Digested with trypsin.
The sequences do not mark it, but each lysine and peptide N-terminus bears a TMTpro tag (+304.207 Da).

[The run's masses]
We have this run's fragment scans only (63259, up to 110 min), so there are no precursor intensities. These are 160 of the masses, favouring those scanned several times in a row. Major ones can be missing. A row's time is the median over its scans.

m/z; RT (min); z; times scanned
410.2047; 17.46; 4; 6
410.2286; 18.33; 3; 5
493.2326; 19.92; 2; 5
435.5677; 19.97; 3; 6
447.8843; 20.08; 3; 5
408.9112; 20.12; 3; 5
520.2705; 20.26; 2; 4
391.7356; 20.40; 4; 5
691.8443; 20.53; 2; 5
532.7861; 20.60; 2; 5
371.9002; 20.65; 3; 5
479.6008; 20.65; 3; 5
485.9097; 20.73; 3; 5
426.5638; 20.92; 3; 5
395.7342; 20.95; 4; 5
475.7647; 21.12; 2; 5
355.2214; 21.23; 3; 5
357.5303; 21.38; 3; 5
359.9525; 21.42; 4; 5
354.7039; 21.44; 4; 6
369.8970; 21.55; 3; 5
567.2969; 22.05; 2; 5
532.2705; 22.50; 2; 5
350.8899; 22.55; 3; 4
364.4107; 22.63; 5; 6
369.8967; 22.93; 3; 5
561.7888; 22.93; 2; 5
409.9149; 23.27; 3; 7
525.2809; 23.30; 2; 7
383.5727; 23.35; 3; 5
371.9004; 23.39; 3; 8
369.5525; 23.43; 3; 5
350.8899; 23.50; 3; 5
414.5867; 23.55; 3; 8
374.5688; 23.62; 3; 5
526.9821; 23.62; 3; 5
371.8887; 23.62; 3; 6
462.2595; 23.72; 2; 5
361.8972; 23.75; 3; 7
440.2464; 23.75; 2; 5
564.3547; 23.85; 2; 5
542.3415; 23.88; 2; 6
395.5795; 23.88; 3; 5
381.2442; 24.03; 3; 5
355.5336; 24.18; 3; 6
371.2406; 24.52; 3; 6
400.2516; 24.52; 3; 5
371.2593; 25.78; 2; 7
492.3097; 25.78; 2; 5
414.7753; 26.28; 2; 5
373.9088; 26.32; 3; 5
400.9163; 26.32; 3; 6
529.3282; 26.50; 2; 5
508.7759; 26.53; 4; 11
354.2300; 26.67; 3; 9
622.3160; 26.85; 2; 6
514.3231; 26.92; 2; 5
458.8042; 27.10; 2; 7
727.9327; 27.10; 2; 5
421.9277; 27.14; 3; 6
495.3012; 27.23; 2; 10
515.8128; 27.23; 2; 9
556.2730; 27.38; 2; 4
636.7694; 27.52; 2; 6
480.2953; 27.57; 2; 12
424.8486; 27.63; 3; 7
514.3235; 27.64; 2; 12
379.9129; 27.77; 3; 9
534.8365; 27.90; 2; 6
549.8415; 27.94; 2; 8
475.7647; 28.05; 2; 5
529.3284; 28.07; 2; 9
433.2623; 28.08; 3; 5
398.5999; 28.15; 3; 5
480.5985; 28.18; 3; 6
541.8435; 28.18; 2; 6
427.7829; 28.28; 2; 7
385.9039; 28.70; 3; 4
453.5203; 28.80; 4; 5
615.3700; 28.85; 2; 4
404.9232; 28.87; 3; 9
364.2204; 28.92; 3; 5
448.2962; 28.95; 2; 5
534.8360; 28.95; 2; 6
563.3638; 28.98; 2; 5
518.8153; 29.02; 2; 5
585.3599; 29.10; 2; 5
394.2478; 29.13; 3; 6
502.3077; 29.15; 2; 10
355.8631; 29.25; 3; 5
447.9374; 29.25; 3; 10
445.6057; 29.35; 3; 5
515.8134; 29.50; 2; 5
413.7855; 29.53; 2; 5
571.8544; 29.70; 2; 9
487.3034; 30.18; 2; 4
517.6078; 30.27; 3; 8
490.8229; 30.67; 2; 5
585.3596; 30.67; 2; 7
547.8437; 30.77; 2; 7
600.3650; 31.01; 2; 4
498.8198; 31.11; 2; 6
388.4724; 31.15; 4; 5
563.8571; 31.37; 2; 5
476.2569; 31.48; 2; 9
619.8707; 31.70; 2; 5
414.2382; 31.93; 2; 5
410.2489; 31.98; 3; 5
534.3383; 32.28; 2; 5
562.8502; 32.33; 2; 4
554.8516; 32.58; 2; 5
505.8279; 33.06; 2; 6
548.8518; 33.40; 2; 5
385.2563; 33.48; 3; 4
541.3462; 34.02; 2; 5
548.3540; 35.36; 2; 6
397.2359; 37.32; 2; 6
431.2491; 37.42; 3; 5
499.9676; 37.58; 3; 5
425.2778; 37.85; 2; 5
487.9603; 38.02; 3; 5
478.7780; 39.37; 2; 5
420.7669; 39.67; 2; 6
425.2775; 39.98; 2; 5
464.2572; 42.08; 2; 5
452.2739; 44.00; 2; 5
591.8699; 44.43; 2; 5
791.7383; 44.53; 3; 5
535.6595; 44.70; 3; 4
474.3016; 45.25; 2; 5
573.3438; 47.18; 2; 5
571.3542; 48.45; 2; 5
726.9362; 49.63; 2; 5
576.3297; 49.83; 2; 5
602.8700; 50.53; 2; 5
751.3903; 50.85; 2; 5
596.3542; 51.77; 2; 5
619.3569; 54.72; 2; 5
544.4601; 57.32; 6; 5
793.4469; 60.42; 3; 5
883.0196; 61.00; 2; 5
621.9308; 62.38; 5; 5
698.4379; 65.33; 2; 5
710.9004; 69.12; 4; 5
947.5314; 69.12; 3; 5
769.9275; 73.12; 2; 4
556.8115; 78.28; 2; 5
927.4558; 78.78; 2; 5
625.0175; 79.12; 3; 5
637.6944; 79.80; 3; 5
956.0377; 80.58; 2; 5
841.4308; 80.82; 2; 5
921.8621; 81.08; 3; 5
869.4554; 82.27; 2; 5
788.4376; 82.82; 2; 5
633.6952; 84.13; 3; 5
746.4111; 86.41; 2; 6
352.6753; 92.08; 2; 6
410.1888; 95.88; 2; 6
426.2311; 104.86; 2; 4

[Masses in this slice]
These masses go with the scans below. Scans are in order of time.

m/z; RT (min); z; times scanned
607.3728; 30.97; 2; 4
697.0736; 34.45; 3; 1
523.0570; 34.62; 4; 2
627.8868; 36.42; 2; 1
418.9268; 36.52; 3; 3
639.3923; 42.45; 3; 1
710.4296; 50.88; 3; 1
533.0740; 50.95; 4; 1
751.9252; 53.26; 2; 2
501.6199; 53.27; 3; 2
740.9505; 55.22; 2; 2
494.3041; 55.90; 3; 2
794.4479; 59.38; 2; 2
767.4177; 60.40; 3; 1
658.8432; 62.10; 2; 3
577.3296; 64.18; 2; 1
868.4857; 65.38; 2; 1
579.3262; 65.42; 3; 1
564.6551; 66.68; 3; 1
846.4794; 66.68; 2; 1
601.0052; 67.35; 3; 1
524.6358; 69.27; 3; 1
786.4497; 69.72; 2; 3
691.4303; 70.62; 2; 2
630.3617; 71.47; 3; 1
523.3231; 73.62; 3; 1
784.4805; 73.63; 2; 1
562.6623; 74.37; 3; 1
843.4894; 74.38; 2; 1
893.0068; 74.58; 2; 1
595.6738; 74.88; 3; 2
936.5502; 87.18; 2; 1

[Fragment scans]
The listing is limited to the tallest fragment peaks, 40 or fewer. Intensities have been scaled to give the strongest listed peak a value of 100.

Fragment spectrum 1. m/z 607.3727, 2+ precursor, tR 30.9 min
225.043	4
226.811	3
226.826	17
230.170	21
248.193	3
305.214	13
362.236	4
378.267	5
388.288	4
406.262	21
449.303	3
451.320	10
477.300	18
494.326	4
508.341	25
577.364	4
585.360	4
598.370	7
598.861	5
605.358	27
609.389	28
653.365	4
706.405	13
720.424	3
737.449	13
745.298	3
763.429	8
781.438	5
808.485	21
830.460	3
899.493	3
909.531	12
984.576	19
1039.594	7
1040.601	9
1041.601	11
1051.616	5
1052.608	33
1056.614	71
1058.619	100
Assigned peaks: 305.214 tag ion, 378.267 a1, 406.262 b1, 449.303 a2, 451.320 y1, 477.300 b2, 577.364 a4, 598.370 p-H2O^2, 598.861 p-NH3^2, 605.358 b4, 609.389 y3, 720.424 y5-NH3, 737.449 y5, 763.429 b6, 808.485 y6
Candidate: TAGAASK - 90%

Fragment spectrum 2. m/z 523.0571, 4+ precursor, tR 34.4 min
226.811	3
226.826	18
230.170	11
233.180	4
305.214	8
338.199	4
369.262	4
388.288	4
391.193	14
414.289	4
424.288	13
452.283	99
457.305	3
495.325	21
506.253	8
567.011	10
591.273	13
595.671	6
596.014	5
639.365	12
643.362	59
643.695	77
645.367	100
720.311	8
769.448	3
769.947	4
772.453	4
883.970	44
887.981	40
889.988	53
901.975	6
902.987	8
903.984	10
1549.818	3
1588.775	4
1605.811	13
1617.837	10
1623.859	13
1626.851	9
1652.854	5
Assigned peaks: 305.214 tag ion, 369.262 b1^2, 391.193 y3, 414.289 b3^3, 457.305 b4^3, 567.011 b7^3, 591.273 y5, 720.311 y6
Candidate: KAKEEAESER - 90%

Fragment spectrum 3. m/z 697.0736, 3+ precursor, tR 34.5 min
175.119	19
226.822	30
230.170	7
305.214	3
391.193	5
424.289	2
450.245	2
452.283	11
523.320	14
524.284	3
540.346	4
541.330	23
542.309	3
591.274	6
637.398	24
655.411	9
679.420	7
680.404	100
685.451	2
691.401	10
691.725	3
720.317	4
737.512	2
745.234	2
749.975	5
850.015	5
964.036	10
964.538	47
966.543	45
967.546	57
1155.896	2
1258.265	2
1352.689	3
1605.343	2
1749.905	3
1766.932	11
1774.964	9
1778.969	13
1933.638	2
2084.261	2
Same neutral mass as scan 2, at another charge and at about the same time. Shared peaks include that scan's y3, y5 and y6.
Assigned peaks: 175.119 y1, 305.214 tag ion, 391.193 y3, 591.274 y5, 685.451 b4^2, 691.401 p-NH3^3, 720.317 y6, 737.512 b1, 749.975 b5^2, 850.015 b7^2, 1352.689 y9
Candidate: KAKEEAESER - 90%

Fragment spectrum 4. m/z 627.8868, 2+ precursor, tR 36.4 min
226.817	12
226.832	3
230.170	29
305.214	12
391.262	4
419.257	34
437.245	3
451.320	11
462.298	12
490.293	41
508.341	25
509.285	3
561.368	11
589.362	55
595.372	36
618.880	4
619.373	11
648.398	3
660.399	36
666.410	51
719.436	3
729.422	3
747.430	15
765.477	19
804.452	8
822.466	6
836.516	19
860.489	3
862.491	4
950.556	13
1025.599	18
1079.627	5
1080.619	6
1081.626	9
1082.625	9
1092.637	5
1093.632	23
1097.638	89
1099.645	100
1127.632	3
Assigned peaks: 305.214 tag ion, 391.262 a1, 419.257 b1, 451.320 y1, 462.298 a2, 490.293 b2, 508.341 y2, 561.368 a3, 589.362 b3, 595.372 y3, 618.880 p-H2O^2, 619.373 p-NH3^2, 648.398 y4-H2O, 660.399 b4, 666.410 y4, 719.436 a5, 729.422 b5-H2O, 747.430 b5, 765.477 y5, 804.452 b6, 836.516 y6
Candidate: NAVASGK - 99%

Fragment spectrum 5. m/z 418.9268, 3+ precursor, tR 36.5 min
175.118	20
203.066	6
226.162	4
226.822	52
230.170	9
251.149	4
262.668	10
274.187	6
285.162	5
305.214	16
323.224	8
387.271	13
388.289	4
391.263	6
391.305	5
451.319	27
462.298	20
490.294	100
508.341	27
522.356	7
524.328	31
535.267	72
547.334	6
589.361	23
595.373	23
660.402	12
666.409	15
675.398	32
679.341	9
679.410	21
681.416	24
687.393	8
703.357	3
Same neutral mass as scan 4, in a different charge state and at about the same time. The peaks in common include scan 4's b2, b3, b4, y1, y2, y3 and y4.
Assigned peaks: 226.162 y1^2, 305.214 tag ion, 391.263 a1, 451.319 y1, 462.298 a2, 490.294 b2, 508.341 y2, 589.361 b3, 595.373 y3, 660.402 b4, 666.409 y4
Candidate: NAVASGK - 98%

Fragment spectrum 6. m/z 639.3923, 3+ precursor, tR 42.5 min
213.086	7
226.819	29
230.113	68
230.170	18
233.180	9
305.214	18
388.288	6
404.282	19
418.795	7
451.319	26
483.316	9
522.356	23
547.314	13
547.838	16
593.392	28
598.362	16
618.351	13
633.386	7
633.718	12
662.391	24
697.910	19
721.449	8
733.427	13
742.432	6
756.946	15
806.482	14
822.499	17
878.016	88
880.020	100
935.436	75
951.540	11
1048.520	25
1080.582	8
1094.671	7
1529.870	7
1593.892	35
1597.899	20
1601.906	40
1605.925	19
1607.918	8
Assigned peaks: 305.214 tag ion, 404.282 b1, 418.795 b2^2, 451.319 y1, 483.316 b3^2, 522.356 y2, 547.838 b4^2, 593.392 y3, 598.362 b5^2, 633.386 p-H2O^3, 633.718 p-NH3^3, 662.391 b6^2, 697.910 b7^2, 721.449 y4, 733.427 b8^2, 756.946 y8^2, 822.499 y5, 951.540 y6, 1080.582 y7, 1094.671 b4
Candidate: VKEETQAAK - 99%

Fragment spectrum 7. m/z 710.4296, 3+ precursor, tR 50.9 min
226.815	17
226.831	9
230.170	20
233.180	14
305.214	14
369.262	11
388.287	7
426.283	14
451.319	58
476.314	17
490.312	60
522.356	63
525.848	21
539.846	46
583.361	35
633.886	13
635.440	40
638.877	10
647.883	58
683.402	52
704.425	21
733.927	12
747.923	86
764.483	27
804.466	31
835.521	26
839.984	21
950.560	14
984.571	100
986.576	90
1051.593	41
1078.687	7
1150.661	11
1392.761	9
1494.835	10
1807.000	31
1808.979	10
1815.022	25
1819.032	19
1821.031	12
Assigned peaks: 305.214 tag ion, 369.262 b1^2, 426.283 b2^2, 451.319 y1, 490.312 b3^2, 522.356 y2, 539.846 b4^2, 583.361 b5^2, 635.440 y3, 638.877 b6-H2O^2, 647.883 b6^2, 683.402 b7^2, 704.425 p-H2O^3, 747.923 b8^2, 764.483 y4, 804.466 b9^2, 835.521 y5, 839.984 b10^2, 1051.593 y7, 1078.687 b4, 1150.661 y8, 1392.761 y10, 1494.835 b8
Candidate: KNQVSEAELAK - 99%

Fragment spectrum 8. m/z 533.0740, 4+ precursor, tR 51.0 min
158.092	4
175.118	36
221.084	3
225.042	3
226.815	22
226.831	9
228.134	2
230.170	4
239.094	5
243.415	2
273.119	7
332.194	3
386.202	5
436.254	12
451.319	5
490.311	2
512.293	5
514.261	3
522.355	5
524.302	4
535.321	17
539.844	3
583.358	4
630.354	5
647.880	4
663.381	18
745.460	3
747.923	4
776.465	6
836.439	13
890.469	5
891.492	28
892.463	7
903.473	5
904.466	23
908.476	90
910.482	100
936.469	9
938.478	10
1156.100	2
The same neutral mass as scan 7, at another charge and at about the same time. The peaks in common include scan 7's b3^2, b4^2, b5^2, b6^2, b8^2, y1 and y2.
Assigned peaks: 451.319 y1, 490.311 b3^2, 522.355 y2, 539.844 b4^2, 583.358 b5^2, 647.880 b6^2, 747.923 b8^2
Candidate: KNQVSEAELAK - 90%

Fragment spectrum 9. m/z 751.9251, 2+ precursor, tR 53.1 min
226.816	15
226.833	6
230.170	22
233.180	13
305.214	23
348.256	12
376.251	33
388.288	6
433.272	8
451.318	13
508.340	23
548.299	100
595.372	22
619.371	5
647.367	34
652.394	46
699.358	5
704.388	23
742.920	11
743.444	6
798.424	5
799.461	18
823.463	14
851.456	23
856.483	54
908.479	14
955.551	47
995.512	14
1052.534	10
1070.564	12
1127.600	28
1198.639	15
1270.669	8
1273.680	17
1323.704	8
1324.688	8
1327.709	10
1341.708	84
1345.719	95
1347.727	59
Assigned peaks: 305.214 tag ion, 348.256 a1, 376.251 b1, 433.272 b2, 451.318 y1, 508.340 y2, 548.299 b3, 595.372 y3, 619.371 a4, 647.367 b4, 652.394 y4, 704.388 b5, 742.920 p-H2O^2, 799.461 y5, 823.463 a6, 851.456 b6, 856.483 y6, 908.479 b7, 955.551 y7, 995.512 b8, 1052.534 b9, 1127.600 y9
Candidate: AGDVGFGSGK - 99%

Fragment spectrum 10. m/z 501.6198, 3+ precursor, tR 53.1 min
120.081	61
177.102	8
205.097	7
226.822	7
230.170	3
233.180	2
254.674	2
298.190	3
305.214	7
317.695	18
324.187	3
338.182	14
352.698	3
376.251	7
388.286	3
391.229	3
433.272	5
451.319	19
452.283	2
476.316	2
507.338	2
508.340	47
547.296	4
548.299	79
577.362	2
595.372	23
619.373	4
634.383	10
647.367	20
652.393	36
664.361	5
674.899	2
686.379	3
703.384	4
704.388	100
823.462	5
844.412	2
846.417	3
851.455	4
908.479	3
The same neutral mass as scan 9, at another charge and at about the same time. The peaks in common include scan 9's b4, b5, b6, b7, y1, y2, y3 and y4.
Assigned peaks: 120.081 Imm-F, 177.102 internal GF-CO, 205.097 internal GF, 254.674 y2^2, 298.190 y3^2, 305.214 tag ion, 317.695 y4-H2O^2, 376.251 b1, 391.229 y5-H2O^2, 433.272 b2, 451.319 y1, 508.340 y2, 548.299 b3, 577.362 y3-H2O, 595.372 y3, 619.373 a4, 634.383 y4-H2O, 647.367 b4, 652.393 y4, 686.379 b5-H2O, 704.388 b5, 823.462 a6, 851.455 b6, 908.479 b7
Candidate: AGDVGFGSGK - 99%

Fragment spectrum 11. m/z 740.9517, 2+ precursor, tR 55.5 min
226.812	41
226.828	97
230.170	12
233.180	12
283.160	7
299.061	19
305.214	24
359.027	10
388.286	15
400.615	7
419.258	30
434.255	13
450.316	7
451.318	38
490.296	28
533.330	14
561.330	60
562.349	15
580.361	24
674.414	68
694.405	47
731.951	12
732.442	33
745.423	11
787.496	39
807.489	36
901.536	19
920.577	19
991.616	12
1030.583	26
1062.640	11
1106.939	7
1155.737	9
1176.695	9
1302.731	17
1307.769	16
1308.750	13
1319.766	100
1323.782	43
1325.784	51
Assigned peaks: 305.214 tag ion, 419.258 b1, 451.318 y1, 490.296 b2, 533.330 a3, 561.330 b3, 562.349 y2-H2O, 580.361 y2, 674.414 b4, 694.405 y3, 731.951 p-H2O^2, 732.442 p-NH3^2, 787.496 b5, 807.489 y4, 901.536 b6, 920.577 y5, 991.616 y6, 1030.583 b7, 1062.640 y7
Candidate: NAALLNEK - 99%

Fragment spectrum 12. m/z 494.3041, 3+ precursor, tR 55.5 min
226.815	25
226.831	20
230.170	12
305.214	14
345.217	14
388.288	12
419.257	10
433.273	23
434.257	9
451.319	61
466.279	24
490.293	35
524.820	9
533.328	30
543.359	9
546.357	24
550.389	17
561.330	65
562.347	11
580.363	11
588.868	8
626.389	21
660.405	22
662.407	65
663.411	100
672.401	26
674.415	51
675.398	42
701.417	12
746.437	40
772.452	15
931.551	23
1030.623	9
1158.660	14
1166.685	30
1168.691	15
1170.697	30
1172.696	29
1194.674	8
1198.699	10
The same neutral mass as scan 11, at another charge and at about the same time. Recurring here: that scan's b1, b2, b3, b4, y1 and y2.
Assigned peaks: 305.214 tag ion, 419.257 b1, 451.319 y1, 490.293 b2, 561.330 b3, 562.347 y2-H2O, 580.363 y2, 674.415 b4
Candidate: NAALLNEK - 99%

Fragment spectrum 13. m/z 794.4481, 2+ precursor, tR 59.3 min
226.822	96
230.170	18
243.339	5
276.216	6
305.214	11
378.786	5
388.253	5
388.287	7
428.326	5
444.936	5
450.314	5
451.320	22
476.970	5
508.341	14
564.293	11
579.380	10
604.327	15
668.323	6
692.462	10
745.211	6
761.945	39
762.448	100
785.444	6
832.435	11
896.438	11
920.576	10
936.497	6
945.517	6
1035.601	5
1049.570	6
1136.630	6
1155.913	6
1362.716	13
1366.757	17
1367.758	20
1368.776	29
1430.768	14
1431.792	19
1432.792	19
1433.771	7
Assigned peaks: 305.214 tag ion, 451.320 y1, 508.341 y2, 579.380 y3, 604.327 b3-CH4SO, 668.323 b3, 692.462 y4, 762.448 p-CH4SO^2, 785.444 p-H2O^2, 832.435 b5-CH4SO, 896.438 b5, 920.576 y6, 945.517 b6-CH4SO, 1035.601 y7
Candidate: M[Oxidation]TDLDLAGK - 99%

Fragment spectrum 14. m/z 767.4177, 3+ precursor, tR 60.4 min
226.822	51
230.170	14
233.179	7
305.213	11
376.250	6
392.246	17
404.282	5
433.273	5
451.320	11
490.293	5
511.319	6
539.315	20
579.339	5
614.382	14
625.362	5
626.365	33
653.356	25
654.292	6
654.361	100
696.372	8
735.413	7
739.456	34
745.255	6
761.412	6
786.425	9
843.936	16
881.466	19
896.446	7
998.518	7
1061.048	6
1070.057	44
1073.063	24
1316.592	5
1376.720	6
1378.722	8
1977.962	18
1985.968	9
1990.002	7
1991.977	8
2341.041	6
Assigned peaks: 305.213 tag ion, 392.246 b1, 451.320 y1, 511.319 a2, 539.315 b2, 614.382 y2, 761.412 p-H2O^3, 786.425 y4, 843.936 b10^2, 881.466 y10^2, 896.446 b5
Candidate: SFPMEGEKGDYK - 99%

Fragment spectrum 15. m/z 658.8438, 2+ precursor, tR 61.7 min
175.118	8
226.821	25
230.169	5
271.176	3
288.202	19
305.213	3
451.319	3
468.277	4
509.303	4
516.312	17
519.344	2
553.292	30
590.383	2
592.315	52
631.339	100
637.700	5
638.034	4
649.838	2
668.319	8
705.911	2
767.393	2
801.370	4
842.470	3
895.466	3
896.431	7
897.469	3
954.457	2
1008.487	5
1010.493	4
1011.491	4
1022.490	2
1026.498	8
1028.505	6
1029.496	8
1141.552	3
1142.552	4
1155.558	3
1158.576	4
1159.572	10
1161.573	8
Assigned peaks: 175.118 y1, 271.176 y2-NH3, 288.202 y2, 305.213 tag ion, 468.277 b1, 516.312 y4, 631.339 y5, 649.838 p-H2O^2, 801.370 b3
Candidate: YW[Dioxidation]DVELR - 90%

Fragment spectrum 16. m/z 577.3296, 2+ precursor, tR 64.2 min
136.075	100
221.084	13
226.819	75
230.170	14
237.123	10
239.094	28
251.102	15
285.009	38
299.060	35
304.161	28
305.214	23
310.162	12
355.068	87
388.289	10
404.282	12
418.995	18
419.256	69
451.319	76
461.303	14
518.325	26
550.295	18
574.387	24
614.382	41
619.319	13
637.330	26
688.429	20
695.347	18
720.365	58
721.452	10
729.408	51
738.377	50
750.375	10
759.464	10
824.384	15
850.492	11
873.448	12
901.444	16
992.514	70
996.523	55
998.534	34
Assigned peaks: 304.161 y2, 305.214 tag ion, 404.282 b1, 461.303 b2, 574.387 b3, 721.452 b4, 750.375 y6, 850.492 b5
Candidate: VGLFEER - 70%
Probable co-eluting peptide: NMSTYVDYK [z=3] - 451.319 y1, 550.295 b2, 614.382 y2, 637.330 b3, 729.408 y3, 738.377 b4, 901.444 b5

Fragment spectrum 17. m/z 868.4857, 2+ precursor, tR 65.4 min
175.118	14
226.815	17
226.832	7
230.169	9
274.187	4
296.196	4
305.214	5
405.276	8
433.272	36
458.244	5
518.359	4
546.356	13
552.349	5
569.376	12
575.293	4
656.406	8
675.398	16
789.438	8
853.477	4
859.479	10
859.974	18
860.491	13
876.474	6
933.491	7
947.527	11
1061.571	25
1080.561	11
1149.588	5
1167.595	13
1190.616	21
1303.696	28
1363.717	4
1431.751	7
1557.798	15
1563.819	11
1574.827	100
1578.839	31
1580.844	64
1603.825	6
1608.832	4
Assigned peaks: 175.118 y1, 274.187 y2, 296.196 internal PVV, 305.214 tag ion, 405.276 a1, 433.272 b1, 518.359 a2, 546.356 b2, 552.349 y5-NH3, 569.376 y5, 656.406 y6, 675.398 b3, 789.438 b4, 859.479 p-H2O^2, 859.974 p-NH3^2, 860.491 y8, 876.474 b5, 933.491 b6, 947.527 y9, 1061.571 y10, 1080.561 b7, 1149.588 b8-H2O, 1167.595 b8, 1190.616 y11, 1303.696 y12, 1363.717 b10
Candidate: QLENSGFSPVVVR - 99%

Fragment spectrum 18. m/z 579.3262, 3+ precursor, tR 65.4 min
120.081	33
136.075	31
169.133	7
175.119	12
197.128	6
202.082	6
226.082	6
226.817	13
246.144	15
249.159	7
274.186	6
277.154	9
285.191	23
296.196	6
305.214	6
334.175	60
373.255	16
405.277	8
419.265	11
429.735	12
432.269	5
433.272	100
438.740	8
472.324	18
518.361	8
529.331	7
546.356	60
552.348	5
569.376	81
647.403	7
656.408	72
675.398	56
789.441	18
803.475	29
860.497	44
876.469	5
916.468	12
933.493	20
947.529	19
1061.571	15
Same neutral mass as scan 17, in a different charge state and at about the same time. The peaks in common include scan 17's b6, y1, y2, y5, y6, y8, y9 and y10.
Assigned peaks: 120.081 Imm-F, 169.133 internal PV-CO, 175.119 y1, 197.128 internal PV, 202.082 internal NS, 274.186 y2, 285.191 y5^2, 296.196 internal PVV, 305.214 tag ion, 373.255 y3, 405.277 a1, 433.272 b1, 472.324 y4, 518.361 a2, 529.331 b2-NH3, 546.356 b2, 552.348 y5-NH3, 569.376 y5, 647.403 a3, 656.408 y6, 675.398 b3, 789.441 b4, 803.475 y7, 860.497 y8, 876.469 b5, 916.468 b6-NH3, 933.493 b6, 947.529 y9, 1061.571 y10
Candidate: QLENSGFSPVVVR - 99%

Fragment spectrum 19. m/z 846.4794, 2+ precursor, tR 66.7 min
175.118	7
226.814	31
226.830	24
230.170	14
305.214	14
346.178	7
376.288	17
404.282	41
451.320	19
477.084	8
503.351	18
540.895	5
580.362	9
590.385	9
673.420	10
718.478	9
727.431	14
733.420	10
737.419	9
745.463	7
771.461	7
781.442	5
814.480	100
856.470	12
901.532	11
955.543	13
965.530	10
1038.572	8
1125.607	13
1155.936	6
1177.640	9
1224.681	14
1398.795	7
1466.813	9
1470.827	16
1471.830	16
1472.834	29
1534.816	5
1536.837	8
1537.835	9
Assigned peaks: 305.214 tag ion, 376.288 a1, 404.282 b1, 451.320 y1, 503.351 b2, 580.362 y2, 590.385 b3, 673.420 b4-CH4SO, 727.431 y3, 737.419 b4, 814.480 p-CH4SO^2, 856.470 y4, 901.532 b6-CH4SO, 955.543 y5, 965.530 b6, 1038.572 y6-CH4SO, 1125.607 y7-CH4SO, 1177.640 b8-CH4SO, 1224.681 y8-CH4SO
Candidate: VVSM[Oxidation]VEFEK - 99%

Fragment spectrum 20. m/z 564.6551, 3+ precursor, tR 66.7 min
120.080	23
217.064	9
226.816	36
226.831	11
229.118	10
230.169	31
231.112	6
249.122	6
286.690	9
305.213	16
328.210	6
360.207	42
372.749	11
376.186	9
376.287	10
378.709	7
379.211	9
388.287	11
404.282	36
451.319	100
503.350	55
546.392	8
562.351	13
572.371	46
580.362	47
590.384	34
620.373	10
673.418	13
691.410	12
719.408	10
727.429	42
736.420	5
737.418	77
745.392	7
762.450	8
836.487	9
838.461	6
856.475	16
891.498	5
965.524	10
Same neutral mass as scan 19, at another charge and at about the same time. Shared peaks include that scan's b2, b3, b4, b6, y1, y2, y3 and y4.
Assigned peaks: 120.080 Imm-F, 229.118 internal VE, 305.213 tag ion, 376.186 internal VEF, 376.287 a1, 404.282 b1, 451.319 y1, 503.350 b2, 562.351 y2-H2O, 572.371 b3-H2O, 580.362 y2, 590.384 b3, 673.418 b4-CH4SO, 719.408 b4-H2O, 727.429 y3, 737.418 b4, 836.487 b5, 838.461 y4-H2O, 856.475 y4, 965.524 b6
Candidate: VVSM[Oxidation]VEFEK - 99%

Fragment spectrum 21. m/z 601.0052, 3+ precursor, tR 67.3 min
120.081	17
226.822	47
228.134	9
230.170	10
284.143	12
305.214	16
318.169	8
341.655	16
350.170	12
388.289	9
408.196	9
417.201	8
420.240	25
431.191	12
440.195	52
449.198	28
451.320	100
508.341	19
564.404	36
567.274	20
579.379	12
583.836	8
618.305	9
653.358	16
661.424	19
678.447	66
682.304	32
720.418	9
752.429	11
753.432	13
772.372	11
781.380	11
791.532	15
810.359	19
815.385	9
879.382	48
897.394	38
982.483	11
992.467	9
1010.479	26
Assigned peaks: 228.134 internal IN, 305.214 tag ion, 420.240 b1, 451.320 y1, 564.404 y2, 567.274 b2, 618.305 b3-CH4SO, 661.424 y3-NH3, 678.447 y3, 682.304 b3, 791.532 y4, 810.359 b4, 879.382 b5-H2O, 897.394 b5, 982.483 a6, 992.467 b6-H2O, 1010.479 b6
Candidate: DM[Oxidation]DQSLINLK - 99%

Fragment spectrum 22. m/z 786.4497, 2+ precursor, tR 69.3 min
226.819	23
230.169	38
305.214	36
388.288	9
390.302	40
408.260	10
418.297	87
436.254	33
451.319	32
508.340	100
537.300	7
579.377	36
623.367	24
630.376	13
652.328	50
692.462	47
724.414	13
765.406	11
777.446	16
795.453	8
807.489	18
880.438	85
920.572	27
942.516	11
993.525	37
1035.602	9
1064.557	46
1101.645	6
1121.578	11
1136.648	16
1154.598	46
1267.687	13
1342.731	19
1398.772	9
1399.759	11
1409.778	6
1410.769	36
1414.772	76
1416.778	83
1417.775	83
Relative to scan 13, this peptide measures about 16.00 Da lighter. Shared peaks include scan 13's y1, y2, y3, y4, y6 and y7. Shifted by that mass: that scan's b3 to 652.328, b5 to 880.438.
Assigned peaks: 305.214 tag ion, 408.260 a1, 436.254 b1, 451.319 y1, 508.340 y2, 537.300 b2, 579.377 y3, 652.328 b3, 692.462 y4, 765.406 b4, 777.446 p-H2O^2, 807.489 y5, 880.438 b5, 920.572 y6, 993.525 b6, 1035.602 y7, 1064.557 b7, 1121.578 b8, 1136.648 y8
Candidate: MTDLDLAGK - 99%

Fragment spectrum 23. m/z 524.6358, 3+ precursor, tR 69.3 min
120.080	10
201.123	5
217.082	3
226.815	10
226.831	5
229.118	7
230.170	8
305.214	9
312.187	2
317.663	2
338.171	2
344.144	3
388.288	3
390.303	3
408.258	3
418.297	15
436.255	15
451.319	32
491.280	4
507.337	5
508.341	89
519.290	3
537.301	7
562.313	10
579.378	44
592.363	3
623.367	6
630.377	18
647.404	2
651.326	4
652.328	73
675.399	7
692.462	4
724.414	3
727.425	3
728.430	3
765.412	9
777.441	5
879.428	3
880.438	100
The same neutral mass as scan 22, at another charge and at about the same time. Shared peaks include scan 22's b2, b3, b4, b5, y1, y2, y3 and y4.
Assigned peaks: 201.123 internal DL-CO, 217.082 internal TD, 229.118 internal DL, 305.214 tag ion, 344.144 internal DLD, 408.258 a1, 436.255 b1, 451.319 y1, 508.341 y2, 519.290 b2-H2O, 537.301 b2, 579.378 y3, 652.328 b3, 692.462 y4, 765.412 b4, 880.438 b5
Candidate: MTDLDLAGK - 99%

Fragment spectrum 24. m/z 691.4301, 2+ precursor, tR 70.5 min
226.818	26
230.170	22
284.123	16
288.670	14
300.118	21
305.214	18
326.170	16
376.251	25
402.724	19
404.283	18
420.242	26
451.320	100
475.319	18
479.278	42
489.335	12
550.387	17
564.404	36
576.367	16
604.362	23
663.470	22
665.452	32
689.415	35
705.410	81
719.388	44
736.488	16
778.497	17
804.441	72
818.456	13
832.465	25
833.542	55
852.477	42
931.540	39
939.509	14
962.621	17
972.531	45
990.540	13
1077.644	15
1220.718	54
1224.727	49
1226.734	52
Assigned peaks: 305.214 tag ion, 376.251 b1, 451.320 y1, 489.335 b2, 550.387 y2, 576.367 a3, 604.362 b3, 663.470 y3, 719.388 b4, 778.497 y4, 832.465 b5, 931.540 b6
Candidate: AIDDLVK - 65% or ALDDLVK - 35%
The sequence fits with Ile and with Leu.
Probable co-eluting peptide: VATEFSETAPATLK [z=3] - 475.319 b2, 564.404 y2, 665.452 y3, 705.410 b4, 736.488 y4, 833.542 y5, 852.477 b5, 939.509 b6

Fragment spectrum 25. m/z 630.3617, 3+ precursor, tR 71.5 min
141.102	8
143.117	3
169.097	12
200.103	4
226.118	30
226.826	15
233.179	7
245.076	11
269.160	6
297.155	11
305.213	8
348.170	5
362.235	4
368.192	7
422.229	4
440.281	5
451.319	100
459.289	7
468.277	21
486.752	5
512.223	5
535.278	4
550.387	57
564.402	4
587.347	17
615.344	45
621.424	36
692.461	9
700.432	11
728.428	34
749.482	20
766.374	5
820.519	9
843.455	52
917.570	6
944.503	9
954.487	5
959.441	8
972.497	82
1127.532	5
Assigned peaks: 141.102 internal PA-CO, 169.097 internal PA, 200.103 internal AGA, 226.118 internal PAG, 245.076 internal DE, 297.155 internal PAGA, 305.213 tag ion, 368.192 internal PAGAA, 440.281 a1, 451.319 y1, 459.289 y7^2, 468.277 b1, 550.387 y2, 587.347 a2, 615.344 b2, 621.424 y3, 692.461 y4, 700.432 a3, 728.428 b3, 749.482 y5, 820.519 y6, 843.455 b4, 917.570 y7, 944.503 a5, 954.487 b5-H2O, 972.497 b5
Candidate: YFIDEPAGAAVK - 99%

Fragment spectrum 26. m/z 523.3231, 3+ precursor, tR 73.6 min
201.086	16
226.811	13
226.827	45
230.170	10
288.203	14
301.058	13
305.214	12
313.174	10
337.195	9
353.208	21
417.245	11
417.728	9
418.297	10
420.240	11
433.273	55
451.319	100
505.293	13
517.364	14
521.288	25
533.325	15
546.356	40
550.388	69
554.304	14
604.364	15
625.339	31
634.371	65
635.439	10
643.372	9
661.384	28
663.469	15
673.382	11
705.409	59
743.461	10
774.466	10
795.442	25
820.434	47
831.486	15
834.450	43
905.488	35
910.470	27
Assigned peaks: 201.086 internal AE, 305.214 tag ion, 420.240 b1, 451.319 y1, 521.288 b2, 550.388 y2, 634.371 b3, 663.469 y3, 705.409 b4, 834.450 b5, 905.488 b6
Candidate: DTLAEALVK - 99%
Probable co-eluting peptide: QLIDGIAHELR [z=3] - 288.203 y2, 417.245 y3, 546.356 b2, 554.304 y4, 625.339 y5, 774.466 b4, 795.442 y7, 831.486 b5, 910.470 y8

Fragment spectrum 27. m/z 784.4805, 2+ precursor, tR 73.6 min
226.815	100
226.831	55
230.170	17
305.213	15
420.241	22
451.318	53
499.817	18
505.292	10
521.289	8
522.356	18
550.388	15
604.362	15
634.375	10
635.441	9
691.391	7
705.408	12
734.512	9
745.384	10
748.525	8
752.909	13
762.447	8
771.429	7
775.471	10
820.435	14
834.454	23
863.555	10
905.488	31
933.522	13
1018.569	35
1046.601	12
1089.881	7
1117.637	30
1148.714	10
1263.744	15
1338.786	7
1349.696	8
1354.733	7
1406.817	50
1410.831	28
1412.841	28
The same neutral mass as scan 26, in a different charge state and at about the same time. The peaks in common include scan 26's b1, b2, b3, b4, b5, b6, y1 and y2.
Assigned peaks: 305.213 tag ion, 420.241 b1, 451.318 y1, 521.289 b2, 550.388 y2, 634.375 b3, 705.408 b4, 734.512 y4, 775.471 p-H2O^2, 834.454 b5, 863.555 y5, 905.488 b6, 1018.569 b7, 1117.637 b8, 1148.714 y8
Candidate: DTLAEALVK - 99%

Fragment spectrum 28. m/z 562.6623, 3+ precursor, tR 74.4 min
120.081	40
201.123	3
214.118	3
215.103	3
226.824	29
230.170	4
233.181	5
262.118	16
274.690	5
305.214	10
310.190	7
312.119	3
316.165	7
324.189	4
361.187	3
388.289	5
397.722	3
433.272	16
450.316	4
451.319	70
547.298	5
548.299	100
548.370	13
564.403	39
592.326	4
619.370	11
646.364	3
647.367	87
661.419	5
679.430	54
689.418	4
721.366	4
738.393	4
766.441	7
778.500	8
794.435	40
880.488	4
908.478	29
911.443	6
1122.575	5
Assigned peaks: 120.081 Imm-F, 214.118 internal NV, 215.103 internal DV, 262.118 internal FN, 305.214 tag ion, 361.187 internal VFN, 433.272 b1, 451.319 y1, 548.299 b2, 564.403 y2, 619.370 a3, 647.367 b3, 661.419 y3-H2O, 679.430 y3, 766.441 a4, 778.500 y4, 794.435 b4, 880.488 a5, 908.478 b5, 1122.575 b7
Candidate: QDVFNVDLK - 99%

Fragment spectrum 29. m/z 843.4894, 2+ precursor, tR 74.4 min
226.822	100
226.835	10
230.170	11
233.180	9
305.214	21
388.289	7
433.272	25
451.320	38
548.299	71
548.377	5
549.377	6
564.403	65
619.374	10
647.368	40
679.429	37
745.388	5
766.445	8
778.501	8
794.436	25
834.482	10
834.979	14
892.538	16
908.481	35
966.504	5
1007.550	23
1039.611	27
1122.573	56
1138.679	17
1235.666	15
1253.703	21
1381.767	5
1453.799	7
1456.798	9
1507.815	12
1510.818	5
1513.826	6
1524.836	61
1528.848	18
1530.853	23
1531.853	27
The same neutral mass as scan 28, at another charge and at about the same time. Shared peaks include that scan's b3, b4, b5, b7, y1, y2, y3 and y4.
Assigned peaks: 305.214 tag ion, 433.272 b1, 451.320 y1, 548.299 b2, 564.403 y2, 619.374 a3, 647.368 b3, 679.429 y3, 766.445 a4, 778.501 y4, 794.436 b4, 834.482 p-H2O^2, 834.979 p-NH3^2, 892.538 y5, 908.481 b5, 1007.550 b6, 1039.611 y6, 1122.573 b7, 1138.679 y7, 1235.666 b8, 1253.703 y8
Candidate: QDVFNVDLK - 99%

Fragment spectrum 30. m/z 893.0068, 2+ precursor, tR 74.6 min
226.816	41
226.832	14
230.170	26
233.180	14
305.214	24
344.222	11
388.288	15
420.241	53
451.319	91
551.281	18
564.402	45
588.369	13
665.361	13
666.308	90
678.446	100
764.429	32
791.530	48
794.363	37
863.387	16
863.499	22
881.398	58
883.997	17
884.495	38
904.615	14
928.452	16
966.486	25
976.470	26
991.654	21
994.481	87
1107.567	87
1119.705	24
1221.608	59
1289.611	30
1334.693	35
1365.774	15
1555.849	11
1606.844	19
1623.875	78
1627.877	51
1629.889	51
Compared with scan 21, the neutral mass is about 15.99 Da lighter. Shared peaks include that scan's b1, y1, y2, y3 and y4. Shifted by that mass: scan 21's b2 to 551.281, b3 to 666.308, b4 to 794.363, b5 to 881.398, b6 to 994.481.
Assigned peaks: 305.214 tag ion, 420.241 b1, 451.319 y1, 551.281 b2, 564.402 y2, 666.308 b3, 678.446 y3, 791.530 y4, 794.363 b4, 863.387 b5-H2O, 881.398 b5, 883.997 p-H2O^2, 884.495 p-NH3^2, 904.615 y5, 966.486 a6, 976.470 b6-H2O, 991.654 y6, 994.481 b6, 1107.567 b7, 1119.705 y7, 1221.608 b8, 1334.693 b9, 1365.774 y9
Candidate: DMDQSLINLK - 99%

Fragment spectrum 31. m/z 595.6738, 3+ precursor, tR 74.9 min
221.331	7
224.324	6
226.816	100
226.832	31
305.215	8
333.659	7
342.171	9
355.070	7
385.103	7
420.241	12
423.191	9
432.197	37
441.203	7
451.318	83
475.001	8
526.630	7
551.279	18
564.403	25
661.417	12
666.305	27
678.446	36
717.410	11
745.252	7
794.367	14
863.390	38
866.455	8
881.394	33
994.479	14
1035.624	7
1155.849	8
Same neutral mass as scan 30, at another charge and at about the same time. The peaks in common include that scan's b2, b3, b4, b5, b6, y1, y2 and y3.
Assigned peaks: 305.215 tag ion, 420.241 b1, 451.318 y1, 551.279 b2, 564.403 y2, 661.417 y3-NH3, 666.305 b3, 678.446 y3, 794.367 b4, 863.390 b5-H2O, 881.394 b5, 994.479 b6
Candidate: DMDQSLINLK - 99%

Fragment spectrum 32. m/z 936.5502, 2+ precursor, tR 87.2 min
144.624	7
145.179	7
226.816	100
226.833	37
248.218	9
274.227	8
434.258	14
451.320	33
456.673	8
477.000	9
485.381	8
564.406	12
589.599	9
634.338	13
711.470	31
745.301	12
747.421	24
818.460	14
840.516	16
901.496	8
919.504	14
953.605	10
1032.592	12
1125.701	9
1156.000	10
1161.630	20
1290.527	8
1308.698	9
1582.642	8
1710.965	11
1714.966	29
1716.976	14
Assigned peaks: 434.258 b1, 451.320 y1, 564.406 y2, 634.338 b3, 711.470 y3, 747.421 b4, 818.460 b5, 840.516 y4, 901.496 b6-H2O, 919.504 b6, 953.605 y5, 1032.592 b7, 1125.701 y7, 1161.630 b8, 1308.698 b9
Candidate: EAELATLEFLK - 99%

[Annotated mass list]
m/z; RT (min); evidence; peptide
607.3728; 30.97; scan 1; TAGAASK
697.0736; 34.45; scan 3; KAKEEAESER
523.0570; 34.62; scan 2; KAKEEAESER
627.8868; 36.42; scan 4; NAVASGK
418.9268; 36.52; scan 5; NAVASGK
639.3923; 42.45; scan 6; VKEETQAAK
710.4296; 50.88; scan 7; KNQVSEAELAK
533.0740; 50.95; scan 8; KNQVSEAELAK
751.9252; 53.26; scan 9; AGDVGFGSGK
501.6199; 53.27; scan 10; AGDVGFGSGK
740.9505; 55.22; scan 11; NAALLNEK
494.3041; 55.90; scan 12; NAALLNEK
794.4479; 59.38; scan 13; M[Oxidation]TDLDLAGK
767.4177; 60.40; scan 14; SFPMEGEKGDYK
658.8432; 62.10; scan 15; YW[Dioxidation]DVELR
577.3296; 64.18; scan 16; VGLFEER (uncertain)
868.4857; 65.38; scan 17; QLENSGFSPVVVR
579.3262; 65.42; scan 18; QLENSGFSPVVVR
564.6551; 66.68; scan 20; VVSM[Oxidation]VEFEK
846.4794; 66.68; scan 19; VVSM[Oxidation]VEFEK
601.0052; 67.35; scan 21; DM[Oxidation]DQSLINLK
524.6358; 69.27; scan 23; MTDLDLAGK
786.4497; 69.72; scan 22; MTDLDLAGK
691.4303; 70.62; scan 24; AIDDLVK (I or L uncertain)
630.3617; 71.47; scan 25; YFIDEPAGAAVK
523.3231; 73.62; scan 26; DTLAEALVK
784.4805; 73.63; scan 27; DTLAEALVK
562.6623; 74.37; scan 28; QDVFNVDLK
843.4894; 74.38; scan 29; QDVFNVDLK
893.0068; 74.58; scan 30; DMDQSLINLK
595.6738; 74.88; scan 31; DMDQSLINLK
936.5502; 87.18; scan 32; EAELATLEFLK